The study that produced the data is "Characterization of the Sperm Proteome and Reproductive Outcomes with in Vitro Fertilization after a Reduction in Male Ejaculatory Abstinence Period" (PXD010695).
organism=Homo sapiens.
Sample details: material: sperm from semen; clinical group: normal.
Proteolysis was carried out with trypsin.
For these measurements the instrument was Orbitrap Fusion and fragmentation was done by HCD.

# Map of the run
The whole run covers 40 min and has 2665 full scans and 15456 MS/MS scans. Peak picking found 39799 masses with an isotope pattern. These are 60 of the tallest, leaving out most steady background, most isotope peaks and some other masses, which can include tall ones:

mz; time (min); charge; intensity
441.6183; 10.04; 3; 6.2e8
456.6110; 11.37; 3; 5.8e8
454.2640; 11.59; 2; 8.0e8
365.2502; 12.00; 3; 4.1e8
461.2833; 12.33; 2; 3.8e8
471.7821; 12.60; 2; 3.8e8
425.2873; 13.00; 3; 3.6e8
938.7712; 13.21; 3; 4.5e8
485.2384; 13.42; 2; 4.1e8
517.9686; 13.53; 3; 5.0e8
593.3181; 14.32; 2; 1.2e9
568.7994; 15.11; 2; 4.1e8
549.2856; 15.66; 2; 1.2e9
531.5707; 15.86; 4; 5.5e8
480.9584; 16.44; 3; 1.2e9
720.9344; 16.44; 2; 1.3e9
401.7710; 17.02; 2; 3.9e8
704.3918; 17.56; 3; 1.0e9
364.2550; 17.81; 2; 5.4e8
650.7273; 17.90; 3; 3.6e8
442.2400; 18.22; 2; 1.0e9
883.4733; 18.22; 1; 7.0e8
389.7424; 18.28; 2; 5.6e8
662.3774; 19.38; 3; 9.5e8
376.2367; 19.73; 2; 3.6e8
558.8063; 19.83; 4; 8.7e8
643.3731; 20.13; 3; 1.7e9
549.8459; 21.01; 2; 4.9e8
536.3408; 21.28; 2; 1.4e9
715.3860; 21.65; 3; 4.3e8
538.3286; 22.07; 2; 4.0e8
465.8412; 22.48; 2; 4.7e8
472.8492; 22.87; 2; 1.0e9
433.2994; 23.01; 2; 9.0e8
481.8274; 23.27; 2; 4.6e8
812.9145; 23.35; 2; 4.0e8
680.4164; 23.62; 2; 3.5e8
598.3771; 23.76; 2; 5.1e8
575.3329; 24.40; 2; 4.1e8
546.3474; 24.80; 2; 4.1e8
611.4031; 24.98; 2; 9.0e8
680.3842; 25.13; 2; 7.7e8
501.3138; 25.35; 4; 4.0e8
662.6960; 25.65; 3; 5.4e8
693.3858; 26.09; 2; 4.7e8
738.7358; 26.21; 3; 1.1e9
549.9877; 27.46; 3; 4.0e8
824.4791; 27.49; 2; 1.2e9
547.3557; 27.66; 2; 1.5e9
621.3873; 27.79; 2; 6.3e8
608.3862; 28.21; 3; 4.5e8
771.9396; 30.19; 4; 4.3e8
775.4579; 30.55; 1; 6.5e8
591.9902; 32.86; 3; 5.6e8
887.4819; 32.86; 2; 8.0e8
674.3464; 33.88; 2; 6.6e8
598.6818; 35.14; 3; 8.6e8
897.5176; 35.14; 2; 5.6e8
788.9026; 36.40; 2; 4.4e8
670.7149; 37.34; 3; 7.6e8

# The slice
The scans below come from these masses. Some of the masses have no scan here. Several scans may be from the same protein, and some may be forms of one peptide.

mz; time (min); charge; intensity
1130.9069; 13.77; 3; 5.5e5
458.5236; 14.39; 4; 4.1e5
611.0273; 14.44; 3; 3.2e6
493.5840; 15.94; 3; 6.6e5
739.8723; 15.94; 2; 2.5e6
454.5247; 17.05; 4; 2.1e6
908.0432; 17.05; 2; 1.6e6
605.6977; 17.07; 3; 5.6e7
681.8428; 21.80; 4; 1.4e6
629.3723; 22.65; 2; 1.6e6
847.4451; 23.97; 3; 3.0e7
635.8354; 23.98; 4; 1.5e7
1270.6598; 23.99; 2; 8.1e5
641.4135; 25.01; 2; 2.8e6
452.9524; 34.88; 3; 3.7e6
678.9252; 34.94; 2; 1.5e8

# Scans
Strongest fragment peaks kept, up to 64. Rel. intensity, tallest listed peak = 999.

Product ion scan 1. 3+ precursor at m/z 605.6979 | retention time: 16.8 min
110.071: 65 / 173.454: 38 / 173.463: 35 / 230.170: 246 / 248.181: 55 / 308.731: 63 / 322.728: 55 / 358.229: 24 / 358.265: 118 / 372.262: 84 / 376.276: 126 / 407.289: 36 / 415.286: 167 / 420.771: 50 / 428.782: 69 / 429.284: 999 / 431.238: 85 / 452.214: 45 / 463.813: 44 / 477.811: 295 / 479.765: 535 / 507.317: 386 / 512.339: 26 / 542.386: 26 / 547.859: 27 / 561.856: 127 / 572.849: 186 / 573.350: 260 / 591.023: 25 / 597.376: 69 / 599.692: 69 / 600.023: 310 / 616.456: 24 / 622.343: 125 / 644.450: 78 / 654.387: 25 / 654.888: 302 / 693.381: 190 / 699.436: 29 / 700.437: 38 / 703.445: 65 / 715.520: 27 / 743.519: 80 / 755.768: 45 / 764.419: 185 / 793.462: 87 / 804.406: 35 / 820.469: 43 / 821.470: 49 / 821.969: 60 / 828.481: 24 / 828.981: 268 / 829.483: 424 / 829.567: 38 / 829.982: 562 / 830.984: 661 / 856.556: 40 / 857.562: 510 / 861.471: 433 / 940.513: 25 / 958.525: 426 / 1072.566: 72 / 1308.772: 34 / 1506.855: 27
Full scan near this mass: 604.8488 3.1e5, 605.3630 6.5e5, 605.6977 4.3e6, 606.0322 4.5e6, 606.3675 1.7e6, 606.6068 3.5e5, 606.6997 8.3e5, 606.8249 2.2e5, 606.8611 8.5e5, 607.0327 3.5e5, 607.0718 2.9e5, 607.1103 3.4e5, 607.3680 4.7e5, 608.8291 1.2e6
Plausible peptides: {"[TMT6plex]-GK[TMT6plex]VNPPAADMK[TMT6plex]": 0.99}
From: GLIPR1-like protein 1 (GLIPR1L1, Q6UWM5)
Annotation:
- b4^2+, 429.284
- y7^2+, 479.765
- b4, 857.562
- y6, 861.471
- y7, 958.525
- y2, 507.317
- p-NH3^3+, 600.023
- b9^2+, 654.888
- b5^2+, 477.811
- tag ion, 230.170
- y4, 693.381
- y5, 764.419
- b7^2+, 561.856
- y1, 376.276
- y3, 622.343
- y1-H2O, 358.265
- y6^2+, 431.238
- b3^2+, 372.262
- b3, 743.519
- b2, 644.450
- y8, 1072.566
- b8^2+, 597.376
- p-H2O^3+, 599.692
- b2^2+, 322.728
- b4-NH3^2+, 420.771
- internal PPAAD, 452.214
- a4, 829.567
- b9, 1308.772
- a3, 715.520
- y7-H2O, 940.513
- a2, 616.456

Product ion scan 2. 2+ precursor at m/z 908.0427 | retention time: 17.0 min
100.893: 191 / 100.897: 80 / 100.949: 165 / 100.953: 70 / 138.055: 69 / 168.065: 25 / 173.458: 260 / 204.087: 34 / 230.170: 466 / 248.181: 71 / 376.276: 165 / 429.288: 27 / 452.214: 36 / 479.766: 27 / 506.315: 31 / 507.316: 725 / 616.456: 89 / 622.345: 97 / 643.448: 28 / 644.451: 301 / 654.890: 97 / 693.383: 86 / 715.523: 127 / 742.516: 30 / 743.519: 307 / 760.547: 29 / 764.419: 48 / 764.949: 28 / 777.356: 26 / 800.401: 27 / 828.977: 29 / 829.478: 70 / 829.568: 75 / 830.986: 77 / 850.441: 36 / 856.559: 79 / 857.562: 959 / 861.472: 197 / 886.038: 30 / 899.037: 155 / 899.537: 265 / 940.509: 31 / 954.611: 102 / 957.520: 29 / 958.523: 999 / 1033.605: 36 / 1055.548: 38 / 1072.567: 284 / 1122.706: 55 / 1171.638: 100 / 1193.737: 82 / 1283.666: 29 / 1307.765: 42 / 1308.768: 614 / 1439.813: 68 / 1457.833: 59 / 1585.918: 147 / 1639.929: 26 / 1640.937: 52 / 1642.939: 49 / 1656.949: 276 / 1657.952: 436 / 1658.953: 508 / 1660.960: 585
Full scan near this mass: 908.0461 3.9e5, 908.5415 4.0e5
Same neutral mass as scan 1, at another charge and at about the same time. Shared peaks include scan 1's y2, y3, y4, y5, y6, y7, y7^2+ and y8.
Plausible peptides: {"[TMT6plex]-GK[TMT6plex]VNPPAADMK[TMT6plex]": 0.99}
From: GLIPR1-like protein 1 (GLIPR1L1, Q6UWM5)
Annotation:
- y7, 958.523
- b4, 857.562
- y2, 507.316
- b9, 1308.768
- tag ion, 230.170
- b3, 743.519
- b2, 644.451
- y8, 1072.567
- p-NH3^2+, 899.537
- y6, 861.472
- y1, 376.276
- p-H2O^2+, 899.037
- a3, 715.523
- b5, 954.611
- y9, 1171.638
- y3, 622.345
- b9^2+, 654.890
- a2, 616.456
- y4, 693.383
- b8, 1193.737
- a4, 829.568
- b10, 1439.813
- b7, 1122.706
- y5, 764.419
- y8-NH3, 1055.548
- internal PPAAD, 452.214
- y7-H2O, 940.509
- y10^2+, 764.949
- y7^2+, 479.766

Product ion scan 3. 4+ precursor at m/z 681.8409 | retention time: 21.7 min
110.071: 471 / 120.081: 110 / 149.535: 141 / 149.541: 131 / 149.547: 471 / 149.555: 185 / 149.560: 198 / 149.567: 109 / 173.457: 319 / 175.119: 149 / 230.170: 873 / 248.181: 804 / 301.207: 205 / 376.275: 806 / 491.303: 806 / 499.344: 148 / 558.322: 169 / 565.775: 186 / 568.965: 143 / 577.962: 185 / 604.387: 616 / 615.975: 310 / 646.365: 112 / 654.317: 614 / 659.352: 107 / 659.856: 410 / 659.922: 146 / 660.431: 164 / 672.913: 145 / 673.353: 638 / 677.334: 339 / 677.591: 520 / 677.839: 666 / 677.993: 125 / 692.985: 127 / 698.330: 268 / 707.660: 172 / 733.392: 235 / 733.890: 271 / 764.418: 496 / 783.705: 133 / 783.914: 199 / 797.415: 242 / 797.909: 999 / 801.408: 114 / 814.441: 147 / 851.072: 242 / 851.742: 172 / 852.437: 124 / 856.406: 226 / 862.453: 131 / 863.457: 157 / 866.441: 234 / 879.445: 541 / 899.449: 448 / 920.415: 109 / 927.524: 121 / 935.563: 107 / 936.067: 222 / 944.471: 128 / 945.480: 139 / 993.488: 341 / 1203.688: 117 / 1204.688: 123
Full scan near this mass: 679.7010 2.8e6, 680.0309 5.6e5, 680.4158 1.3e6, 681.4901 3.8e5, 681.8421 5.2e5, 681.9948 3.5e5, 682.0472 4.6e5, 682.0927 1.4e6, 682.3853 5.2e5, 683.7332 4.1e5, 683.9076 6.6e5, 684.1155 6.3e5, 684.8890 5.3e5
Plausible peptides: {"[TMT6plex]-AWAN[Deamidated]QC[Carbamidomethyl]K[TMT6plex]FEHNDC[Carbamidomethyl]LDK[TMT6plex]": 0.99}
From: GLIPR1-like protein 1 (GLIPR1L1, Q6UWM5)
Annotation:
- b9^2+, 797.909
- tag ion, 230.170
- y1, 376.275
- y2, 491.303
- p-NH3^4+ isotope, 677.839
- b4, 673.353
- y3, 604.387
- b12^3+, 654.317
- y5, 879.445
- p-NH3^4+, 677.591
- y4, 764.418
- Imm-H, 110.071
- b7^2+, 659.856
- y6, 993.488
- p-H2O^4+, 677.334
- b11^3+, 615.975
- b8^2+ isotope, 733.890
- b8^2+, 733.392
- b10^2+, 866.441
- b1, 301.207
- y7^2+, 565.775
- b10^3+, 577.962
- b13^3+, 707.660
- b3, 558.322
- b15^3+, 783.705
- b5, 801.408
- Imm-F, 120.081

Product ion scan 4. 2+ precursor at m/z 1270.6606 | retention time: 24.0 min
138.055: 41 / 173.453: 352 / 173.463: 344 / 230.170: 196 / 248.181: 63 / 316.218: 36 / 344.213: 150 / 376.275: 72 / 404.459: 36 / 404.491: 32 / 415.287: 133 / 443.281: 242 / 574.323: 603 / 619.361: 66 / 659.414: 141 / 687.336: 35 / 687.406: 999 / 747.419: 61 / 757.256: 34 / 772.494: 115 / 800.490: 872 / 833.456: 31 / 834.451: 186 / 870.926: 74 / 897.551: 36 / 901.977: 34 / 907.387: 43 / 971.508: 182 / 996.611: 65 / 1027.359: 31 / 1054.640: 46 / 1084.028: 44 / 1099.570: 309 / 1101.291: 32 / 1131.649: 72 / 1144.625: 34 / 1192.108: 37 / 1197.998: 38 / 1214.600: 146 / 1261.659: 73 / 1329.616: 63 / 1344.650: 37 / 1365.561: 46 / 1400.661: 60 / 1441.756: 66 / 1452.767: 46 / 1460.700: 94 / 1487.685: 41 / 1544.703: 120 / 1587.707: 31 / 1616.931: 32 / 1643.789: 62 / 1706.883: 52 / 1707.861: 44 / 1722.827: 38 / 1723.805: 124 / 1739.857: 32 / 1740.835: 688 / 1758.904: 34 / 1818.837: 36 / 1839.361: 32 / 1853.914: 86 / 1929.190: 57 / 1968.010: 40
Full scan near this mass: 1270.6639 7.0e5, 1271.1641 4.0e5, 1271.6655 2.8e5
Plausible peptides: {"[TMT6plex]-NVMLLPVGSADDGAHSQNEK[TMT6plex]": 0.99}
From: Cytosolic non-specific dipeptidase (CNDP2, Q96KP4)
Annotation:
- b4, 687.406
- b5, 800.490
- y15, 1740.835
- b3, 574.323
- y8, 1099.570
- b2, 443.281
- tag ion, 230.170
- y5, 834.451
- y6, 971.508
- b1, 344.213
- y9, 1214.600
- a4, 659.414
- a2, 415.287
- y15-NH3, 1723.805
- y13, 1544.703
- a5, 772.494
- y16, 1853.914
- y15^2+, 870.926
- p-H2O^2+, 1261.659
- y1, 376.275
- y3, 619.361
- b12, 1441.756
- b7, 996.611
- y10, 1329.616
- y14, 1643.789
- y4, 747.419
- y11, 1400.661
- b15, 1706.883
- y12, 1487.685
- y15-H2O, 1722.827
- b6, 897.551
- a1, 316.218

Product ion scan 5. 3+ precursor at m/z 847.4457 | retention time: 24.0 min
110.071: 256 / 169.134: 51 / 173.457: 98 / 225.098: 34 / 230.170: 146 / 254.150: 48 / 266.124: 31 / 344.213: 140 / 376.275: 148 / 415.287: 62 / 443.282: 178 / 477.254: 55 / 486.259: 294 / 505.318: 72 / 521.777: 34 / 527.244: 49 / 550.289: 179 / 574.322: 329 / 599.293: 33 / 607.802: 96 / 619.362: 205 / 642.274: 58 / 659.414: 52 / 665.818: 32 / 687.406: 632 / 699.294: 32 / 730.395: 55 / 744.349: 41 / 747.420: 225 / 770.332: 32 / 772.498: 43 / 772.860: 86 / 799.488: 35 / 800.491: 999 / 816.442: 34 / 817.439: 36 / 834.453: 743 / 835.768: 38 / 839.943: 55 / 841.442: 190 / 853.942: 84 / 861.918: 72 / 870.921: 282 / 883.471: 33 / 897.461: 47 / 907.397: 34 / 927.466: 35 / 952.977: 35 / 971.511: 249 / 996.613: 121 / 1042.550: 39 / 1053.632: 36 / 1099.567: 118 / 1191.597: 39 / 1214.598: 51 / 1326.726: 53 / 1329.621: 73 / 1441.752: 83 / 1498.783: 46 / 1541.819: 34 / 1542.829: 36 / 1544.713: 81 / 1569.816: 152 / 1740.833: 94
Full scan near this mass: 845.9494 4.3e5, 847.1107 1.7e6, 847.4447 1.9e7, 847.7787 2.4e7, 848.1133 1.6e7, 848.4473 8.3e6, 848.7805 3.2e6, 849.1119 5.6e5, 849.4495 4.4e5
Same neutral mass as scan 4, at another charge and at about the same time. Recurring here: scan 4's y5, y6, y8, y9, y10, y13, y15 and y15^2+.
Plausible peptides: {"[TMT6plex]-NVMLLPVGSADDGAHSQNEK[TMT6plex]": 0.99}
From: Cytosolic non-specific dipeptidase (CNDP2, Q96KP4)
Annotation:
- b5, 800.491
- y5, 834.453
- b4, 687.406
- b3, 574.322
- y6^2+, 486.259
- y15^2+, 870.921
- Imm-H, 110.071
- y6, 971.511
- y4, 747.420
- y3, 619.362
- p-H2O^3+, 841.442
- y8^2+, 550.289
- b2, 443.282
- b14, 1569.816
- y1, 376.275
- tag ion, 230.170
- b1, 344.213
- b7, 996.613
- y8, 1099.567
- y9^2+, 607.802
- y15, 1740.833
- y13^2+, 772.860
- b15^2+, 853.942
- b12, 1441.752
- y13, 1544.713
- y10, 1329.621
- y2, 505.318
- y15-H2O^2+, 861.918
- a2, 415.287
- y6-H2O^2+, 477.254
- y4-NH3, 730.395
- b11, 1326.726
- a4, 659.414
- y9, 1214.598
- internal PVGSAD, 527.244
- internal PVG, 254.150
- b16^2+, 897.461
- b13, 1498.783
- a5, 772.498
- y12^2+, 744.349
- y7, 1042.550
- a14 isotope, 1542.829
- b8, 1053.632
- y5-H2O isotope, 817.439
- y16^2+, 927.466
- b17-NH3^2+, 952.977
- y5-H2O, 816.442
- internal HS, 225.098
- a14, 1541.819
- y7^2+, 521.777
- y9-NH3^2+, 599.293
- internal GAH, 266.124

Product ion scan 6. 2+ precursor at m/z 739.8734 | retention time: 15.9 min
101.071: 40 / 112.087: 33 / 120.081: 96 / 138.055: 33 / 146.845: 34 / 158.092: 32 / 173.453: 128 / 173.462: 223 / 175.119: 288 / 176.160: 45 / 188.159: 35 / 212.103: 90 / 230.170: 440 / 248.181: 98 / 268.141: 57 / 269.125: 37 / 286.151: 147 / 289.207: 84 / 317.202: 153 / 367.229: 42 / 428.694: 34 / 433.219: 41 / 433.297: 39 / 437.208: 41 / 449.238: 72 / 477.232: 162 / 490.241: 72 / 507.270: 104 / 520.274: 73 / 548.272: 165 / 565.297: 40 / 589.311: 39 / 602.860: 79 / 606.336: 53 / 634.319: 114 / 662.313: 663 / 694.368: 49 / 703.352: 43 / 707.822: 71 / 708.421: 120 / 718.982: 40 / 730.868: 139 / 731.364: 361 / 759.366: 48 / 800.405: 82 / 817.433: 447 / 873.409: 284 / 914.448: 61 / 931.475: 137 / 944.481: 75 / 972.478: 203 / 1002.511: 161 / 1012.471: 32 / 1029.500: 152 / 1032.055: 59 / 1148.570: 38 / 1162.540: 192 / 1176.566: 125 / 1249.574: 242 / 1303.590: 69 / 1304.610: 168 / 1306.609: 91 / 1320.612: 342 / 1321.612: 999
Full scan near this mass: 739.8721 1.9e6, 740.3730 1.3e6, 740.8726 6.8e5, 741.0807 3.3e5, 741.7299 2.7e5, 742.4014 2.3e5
Plausible peptides: {"[TMT6plex]-SC[Carbamidomethyl]ANPNVGFQR": 0.99}
From: Dual specificity protein phosphatase 22 (DUSP22, Q9NRW4)
Annotation:
- b4, 662.313
- y7, 817.433
- tag ion, 230.170
- p-NH3^2+, 731.364
- y1, 175.119
- b6, 873.409
- b7, 972.478
- y10, 1162.540
- b3, 548.272
- b2, 477.232
- y9, 1002.511
- b1, 317.202
- b8, 1029.500
- y2-NH3, 286.151
- p-H2O^2+, 730.868
- y8, 931.475
- b9, 1176.566
- a4, 634.319
- y4, 507.270
- Imm-F, 120.081
- internal NP, 212.103
- a1, 289.207
- y7-NH3, 800.405
- a7, 944.481
- a3, 520.274
- y4-NH3, 490.241
- a2, 449.238
- y8-NH3, 914.448
- y5, 606.336
- b5, 759.366
- y6-NH3, 703.352
- y3-NH3, 433.219
- Imm-Q, 101.071
- y5-NH3, 589.311
- a9, 1148.570
- Imm-R-NH3, 112.087
- b8-NH3, 1012.471
- y1-NH3, 158.092

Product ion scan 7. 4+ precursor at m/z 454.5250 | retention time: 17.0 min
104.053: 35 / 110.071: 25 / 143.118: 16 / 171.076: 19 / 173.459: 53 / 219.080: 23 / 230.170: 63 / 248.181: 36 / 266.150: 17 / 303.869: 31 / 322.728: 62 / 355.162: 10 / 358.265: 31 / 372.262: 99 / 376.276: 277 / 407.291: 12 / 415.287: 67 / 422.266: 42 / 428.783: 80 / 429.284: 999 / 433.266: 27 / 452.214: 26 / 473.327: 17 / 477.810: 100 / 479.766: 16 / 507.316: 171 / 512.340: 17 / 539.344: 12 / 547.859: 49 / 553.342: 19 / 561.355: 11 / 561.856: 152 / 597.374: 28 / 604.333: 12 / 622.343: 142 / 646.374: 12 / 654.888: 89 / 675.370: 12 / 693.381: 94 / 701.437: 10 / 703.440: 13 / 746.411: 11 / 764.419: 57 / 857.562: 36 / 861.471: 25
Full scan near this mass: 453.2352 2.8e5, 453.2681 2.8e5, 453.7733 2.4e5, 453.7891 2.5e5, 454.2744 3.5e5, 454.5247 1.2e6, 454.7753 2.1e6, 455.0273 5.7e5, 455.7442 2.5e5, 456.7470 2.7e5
Same neutral mass as scan 2, at another charge and at about the same time. The peaks in common include scan 2's b9^2+, y1, y2, y3, y4, y5, y6 and y7^2+.
Plausible peptides: {"[TMT6plex]-GK[TMT6plex]VNPPAADMK[TMT6plex]": 0.99}
From: GLIPR1-like protein 1 (GLIPR1L1, Q6UWM5)
Annotation:
- b4^2+, 429.284
- y1, 376.276
- y2, 507.316
- b7^2+, 561.856
- y3, 622.343
- b5^2+, 477.810
- b3^2+, 372.262
- y4, 693.381
- b9^2+, 654.888
- tag ion, 230.170
- b2^2+, 322.728
- y5, 764.419
- b4, 857.562
- Imm-M, 104.053
- y1-H2O, 358.265
- b8^2+, 597.374
- internal PPAAD, 452.214
- y6, 861.471
- b7-NH3^2+, 553.342
- internal PPA, 266.150
- y7^2+, 479.766
- y3-H2O, 604.333
- y4-H2O, 675.370
- b9-NH3^2+, 646.374
- y5-H2O, 746.411
- internal PAAD, 355.162

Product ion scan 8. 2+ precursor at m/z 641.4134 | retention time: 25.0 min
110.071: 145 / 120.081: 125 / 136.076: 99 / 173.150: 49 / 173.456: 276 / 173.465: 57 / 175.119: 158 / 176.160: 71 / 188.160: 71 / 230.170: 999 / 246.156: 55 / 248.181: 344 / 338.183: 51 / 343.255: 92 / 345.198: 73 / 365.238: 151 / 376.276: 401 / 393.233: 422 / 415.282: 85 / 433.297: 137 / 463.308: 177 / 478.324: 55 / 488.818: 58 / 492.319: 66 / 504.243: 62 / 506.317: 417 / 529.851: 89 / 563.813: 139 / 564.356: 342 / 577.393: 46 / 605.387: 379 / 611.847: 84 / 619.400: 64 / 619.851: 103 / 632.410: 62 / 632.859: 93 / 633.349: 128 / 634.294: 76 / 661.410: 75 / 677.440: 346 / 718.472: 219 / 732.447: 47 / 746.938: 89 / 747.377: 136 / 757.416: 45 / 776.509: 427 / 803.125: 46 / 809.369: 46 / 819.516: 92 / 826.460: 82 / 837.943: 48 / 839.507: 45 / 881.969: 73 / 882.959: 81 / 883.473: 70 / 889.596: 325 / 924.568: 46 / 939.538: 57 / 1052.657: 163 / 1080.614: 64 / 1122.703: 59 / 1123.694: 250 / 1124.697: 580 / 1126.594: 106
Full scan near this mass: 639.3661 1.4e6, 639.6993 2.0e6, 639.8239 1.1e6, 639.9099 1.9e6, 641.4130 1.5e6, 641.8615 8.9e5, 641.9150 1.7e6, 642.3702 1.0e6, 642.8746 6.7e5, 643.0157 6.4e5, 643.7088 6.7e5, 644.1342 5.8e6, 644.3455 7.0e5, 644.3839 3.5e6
Plausible peptides: {"[TMT6plex]-YIVLTSK[TMT6plex]": 0.99}
From: Plasma alpha-L-fucosidase (FUCA2, Q9BTY2)
Annotation:
- tag ion, 230.170
- y5, 776.509
- b1, 393.233
- b2, 506.317
- y1, 376.276
- b3, 605.387
- y4, 677.440
- y3, 564.356
- y6, 889.596
- b4, 718.472
- y2, 463.308
- a1, 365.238
- Imm-Y, 136.076
- b5, 819.516
- p-H2O^2+, 632.410
- a2, 478.324
- a3, 577.393

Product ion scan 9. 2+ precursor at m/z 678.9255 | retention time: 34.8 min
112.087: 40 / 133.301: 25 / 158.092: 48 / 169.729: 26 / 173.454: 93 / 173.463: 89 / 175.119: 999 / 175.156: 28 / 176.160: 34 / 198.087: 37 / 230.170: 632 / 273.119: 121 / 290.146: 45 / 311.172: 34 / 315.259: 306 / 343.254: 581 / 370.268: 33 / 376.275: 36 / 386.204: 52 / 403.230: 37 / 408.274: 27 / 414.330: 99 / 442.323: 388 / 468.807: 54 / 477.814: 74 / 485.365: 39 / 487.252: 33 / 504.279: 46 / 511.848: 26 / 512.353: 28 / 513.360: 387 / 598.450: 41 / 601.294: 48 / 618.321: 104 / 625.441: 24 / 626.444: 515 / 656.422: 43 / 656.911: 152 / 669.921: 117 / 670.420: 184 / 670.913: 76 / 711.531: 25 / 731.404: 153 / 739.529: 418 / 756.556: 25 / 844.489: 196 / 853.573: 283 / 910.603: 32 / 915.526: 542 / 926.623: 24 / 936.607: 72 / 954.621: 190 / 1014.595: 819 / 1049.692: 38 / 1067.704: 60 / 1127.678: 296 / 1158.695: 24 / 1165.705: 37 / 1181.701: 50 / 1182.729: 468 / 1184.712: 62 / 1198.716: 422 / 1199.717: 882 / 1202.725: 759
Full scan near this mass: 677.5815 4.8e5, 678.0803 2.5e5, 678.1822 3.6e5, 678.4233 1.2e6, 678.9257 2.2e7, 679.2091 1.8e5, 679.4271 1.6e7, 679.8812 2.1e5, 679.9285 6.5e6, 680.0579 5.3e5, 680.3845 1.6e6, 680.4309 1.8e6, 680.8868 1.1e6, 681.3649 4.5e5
Plausible peptides: {"[TMT6plex]-LVALLNTLDR": 0.99}
From: Serine/threonine-protein phosphatase 2A activator (PTPA, Q15257)
Annotation:
- y1, 175.119
- y9, 1014.595
- tag ion, 230.170
- b1, 343.254
- y8, 915.526
- b4, 626.444
- b9, 1182.729
- b5, 739.529
- b2, 442.323
- b3, 513.360
- a1, 315.259
- b6, 853.573
- y7, 844.489
- b7, 954.621
- p-H2O^2+ isotope, 670.420
- y6, 731.404
- y2-NH3, 273.119
- p-H2O^2+, 669.921
- y5, 618.321
- a2, 414.330
- b7-H2O, 936.607
- b8, 1067.704
- y3-NH3, 386.204
- y1-NH3, 158.092
- y5-NH3, 601.294
- y4, 504.279
- y2, 290.146
- a4, 598.450
- Imm-R-NH3, 112.087
- a3, 485.365
- b8-H2O, 1049.692
- b9-NH3, 1165.705
- y3, 403.230
- y4-NH3, 487.252
- a5, 711.531
- a7, 926.623

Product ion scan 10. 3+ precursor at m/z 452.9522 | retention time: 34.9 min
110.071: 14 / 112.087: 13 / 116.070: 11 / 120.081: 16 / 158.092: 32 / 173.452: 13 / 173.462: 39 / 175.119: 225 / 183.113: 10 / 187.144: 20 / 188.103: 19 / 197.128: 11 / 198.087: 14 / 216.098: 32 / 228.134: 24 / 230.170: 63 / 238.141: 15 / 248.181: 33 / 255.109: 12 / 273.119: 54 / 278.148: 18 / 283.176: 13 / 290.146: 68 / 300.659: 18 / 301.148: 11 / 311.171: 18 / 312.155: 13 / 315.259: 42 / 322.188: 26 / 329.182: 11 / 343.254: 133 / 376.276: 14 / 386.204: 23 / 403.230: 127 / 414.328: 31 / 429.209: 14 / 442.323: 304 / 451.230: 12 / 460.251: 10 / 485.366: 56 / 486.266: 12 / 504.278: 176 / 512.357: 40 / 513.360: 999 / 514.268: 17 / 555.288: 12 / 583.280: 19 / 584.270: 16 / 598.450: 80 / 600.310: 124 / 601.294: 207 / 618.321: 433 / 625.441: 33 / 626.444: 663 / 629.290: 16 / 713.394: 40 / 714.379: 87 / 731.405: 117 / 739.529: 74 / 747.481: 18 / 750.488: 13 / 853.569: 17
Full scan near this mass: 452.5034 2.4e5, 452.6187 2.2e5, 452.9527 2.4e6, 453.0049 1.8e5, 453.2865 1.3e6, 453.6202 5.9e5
The same neutral mass as scan 9, at another charge and at about the same time. Shared peaks include scan 9's b5, b6, y1, y2, y3, y4, y5 and y6.
Plausible peptides: {"[TMT6plex]-LVALLNTLDR": 0.99}
From: Serine/threonine-protein phosphatase 2A activator (PTPA, Q15257)
Annotation:
- b3, 513.360
- b4, 626.444
- y5, 618.321
- b2, 442.323
- y1, 175.119
- y5-NH3, 601.294
- y4, 504.278
- b1, 343.254
- y3, 403.230
- y5-H2O, 600.310
- y6, 731.405
- y6-NH3, 714.379
- a4, 598.450
- b5, 739.529
- y2, 290.146
- tag ion, 230.170
- a3, 485.366
- y2-NH3, 273.119
- a1, 315.259
- y6-H2O, 713.394
- internal NT, 216.098
- y1-NH3, 158.092
- a2, 414.328
- internal LN, 228.134
- y3-NH3, 386.204
- internal NT-CO, 188.103
- internal LNT-H2O, 311.171
- y5-H2O^2+, 300.659
- b6, 853.569
- internal NT-H2O, 198.087
- Imm-R-NH3, 112.087
- y4-H2O, 486.266
- internal LNT, 329.182
- y5-NH3^2+, 301.148

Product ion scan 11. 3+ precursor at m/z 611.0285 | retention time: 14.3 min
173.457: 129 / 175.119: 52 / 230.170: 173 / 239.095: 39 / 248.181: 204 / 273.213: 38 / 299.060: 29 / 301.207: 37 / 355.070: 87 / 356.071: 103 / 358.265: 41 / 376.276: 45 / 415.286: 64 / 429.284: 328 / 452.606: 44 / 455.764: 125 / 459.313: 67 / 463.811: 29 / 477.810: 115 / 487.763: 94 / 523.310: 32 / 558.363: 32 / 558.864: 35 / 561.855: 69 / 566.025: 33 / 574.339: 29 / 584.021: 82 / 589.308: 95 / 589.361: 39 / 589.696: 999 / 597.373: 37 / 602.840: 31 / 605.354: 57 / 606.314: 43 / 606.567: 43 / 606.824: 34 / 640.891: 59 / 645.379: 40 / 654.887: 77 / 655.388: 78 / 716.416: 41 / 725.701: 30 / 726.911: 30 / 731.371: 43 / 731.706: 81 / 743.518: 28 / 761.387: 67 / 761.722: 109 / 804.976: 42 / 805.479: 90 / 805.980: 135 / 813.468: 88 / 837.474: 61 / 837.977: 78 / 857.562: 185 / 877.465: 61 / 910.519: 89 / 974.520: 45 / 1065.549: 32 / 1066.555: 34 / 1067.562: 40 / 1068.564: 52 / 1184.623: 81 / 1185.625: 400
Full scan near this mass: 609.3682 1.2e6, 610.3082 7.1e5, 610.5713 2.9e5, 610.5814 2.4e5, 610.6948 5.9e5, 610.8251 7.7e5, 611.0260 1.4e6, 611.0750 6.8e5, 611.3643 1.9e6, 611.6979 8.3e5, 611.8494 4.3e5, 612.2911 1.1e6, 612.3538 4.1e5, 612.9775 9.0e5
Relative to scan 1, the neutral mass is about 15.99 Da heavier. Recurring here: scan 1's b3, b4, b4^2+, b5^2+, b7^2+, b8^2+, b9^2+ and y1. Shifted by that mass, divided by the ion's charge: that scan's y2 to 523.310, y6 to 877.465, y7 to 974.520, y7^2+ to 487.763.
Plausible peptides: {"[TMT6plex]-GK[TMT6plex]VNPPAADM[Oxidation]K[TMT6plex]": 0.99}
From: GLIPR1-like protein 1 (GLIPR1L1, Q6UWM5)
Annotation:
- p-CH4SO^3+, 589.696
- b4^2+, 429.284
- b4, 857.562
- tag ion, 230.170
- y7-CH4SO^2+, 455.764
- b5^2+, 477.810
- y7^2+, 487.763
- y7-CH4SO, 910.519
- y6-CH4SO, 813.468
- b9^2+ isotope, 655.388
- b9^2+, 654.887
- b7^2+, 561.855
- y2-CH4SO, 459.313
- y6, 877.465
- p-NH3^3+, 605.354
- y1, 376.276
- y7, 974.520
- y1-H2O, 358.265
- y5-CH4SO, 716.416
- y4-CH4SO, 645.379
- b8^2+, 597.373
- y2, 523.310
- y3-CH4SO, 574.339
- b3, 743.518

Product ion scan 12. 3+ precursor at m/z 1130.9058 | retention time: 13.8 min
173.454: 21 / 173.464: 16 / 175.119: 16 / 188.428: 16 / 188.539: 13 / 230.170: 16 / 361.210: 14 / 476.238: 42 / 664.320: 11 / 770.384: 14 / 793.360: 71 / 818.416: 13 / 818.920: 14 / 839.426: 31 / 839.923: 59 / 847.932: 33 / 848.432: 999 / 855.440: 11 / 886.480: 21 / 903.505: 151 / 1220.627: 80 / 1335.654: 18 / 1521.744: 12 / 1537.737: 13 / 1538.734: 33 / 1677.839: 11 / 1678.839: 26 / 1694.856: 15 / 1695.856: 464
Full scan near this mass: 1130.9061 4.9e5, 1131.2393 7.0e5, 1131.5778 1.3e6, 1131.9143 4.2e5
Plausible peptides: no peptide assigned

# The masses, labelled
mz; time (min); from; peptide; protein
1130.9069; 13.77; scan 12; unlabelled; -
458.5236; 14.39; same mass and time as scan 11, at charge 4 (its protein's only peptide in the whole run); [TMT6plex]-GK[TMT6plex]VNPPAADM[Oxidation]K[TMT6plex]; GLIPR1L1 (rests on one peptide)
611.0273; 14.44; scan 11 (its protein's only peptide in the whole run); [TMT6plex]-GK[TMT6plex]VNPPAADM[Oxidation]K[TMT6plex]; GLIPR1L1 (rests on one peptide)
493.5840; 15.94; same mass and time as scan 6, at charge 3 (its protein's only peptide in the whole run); [TMT6plex]-SC[Carbamidomethyl]ANPNVGFQR; DUSP22 (rests on one peptide)
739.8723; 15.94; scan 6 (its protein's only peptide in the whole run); [TMT6plex]-SC[Carbamidomethyl]ANPNVGFQR; DUSP22 (rests on one peptide)
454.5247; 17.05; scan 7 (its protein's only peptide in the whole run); [TMT6plex]-GK[TMT6plex]VNPPAADMK[TMT6plex]; GLIPR1L1 (rests on one peptide)
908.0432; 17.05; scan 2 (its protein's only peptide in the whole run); [TMT6plex]-GK[TMT6plex]VNPPAADMK[TMT6plex]; GLIPR1L1 (rests on one peptide)
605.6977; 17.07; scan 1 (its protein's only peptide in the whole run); [TMT6plex]-GK[TMT6plex]VNPPAADMK[TMT6plex]; GLIPR1L1 (rests on one peptide)
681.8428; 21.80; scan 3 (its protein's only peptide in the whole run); [TMT6plex]-AWAN[Deamidated]QC[Carbamidomethyl]K[TMT6plex]FEHNDC[Carbamidomethyl]LDK[TMT6plex]; GLIPR1L1 (rests on one peptide)
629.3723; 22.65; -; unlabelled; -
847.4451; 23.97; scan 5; [TMT6plex]-NVMLLPVGSADDGAHSQNEK[TMT6plex]; CNDP2
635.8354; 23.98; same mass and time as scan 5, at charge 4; [TMT6plex]-NVMLLPVGSADDGAHSQNEK[TMT6plex]; CNDP2
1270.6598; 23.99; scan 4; [TMT6plex]-NVMLLPVGSADDGAHSQNEK[TMT6plex]; CNDP2
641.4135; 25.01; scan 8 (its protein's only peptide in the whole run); [TMT6plex]-YIVLTSK[TMT6plex]; FUCA2 (rests on one peptide)
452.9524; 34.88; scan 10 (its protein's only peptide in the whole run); [TMT6plex]-LVALLNTLDR; PTPA (rests on one peptide)
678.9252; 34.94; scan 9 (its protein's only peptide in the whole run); [TMT6plex]-LVALLNTLDR; PTPA (rests on one peptide)

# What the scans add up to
- Scans 1, 2, 3, 7 and 11: 2 peptides of GLIPR1-like protein 1 (GLIPR1L1, Q6UWM5). These scans cover residues 46-56 and 70-85 of its 242 residues.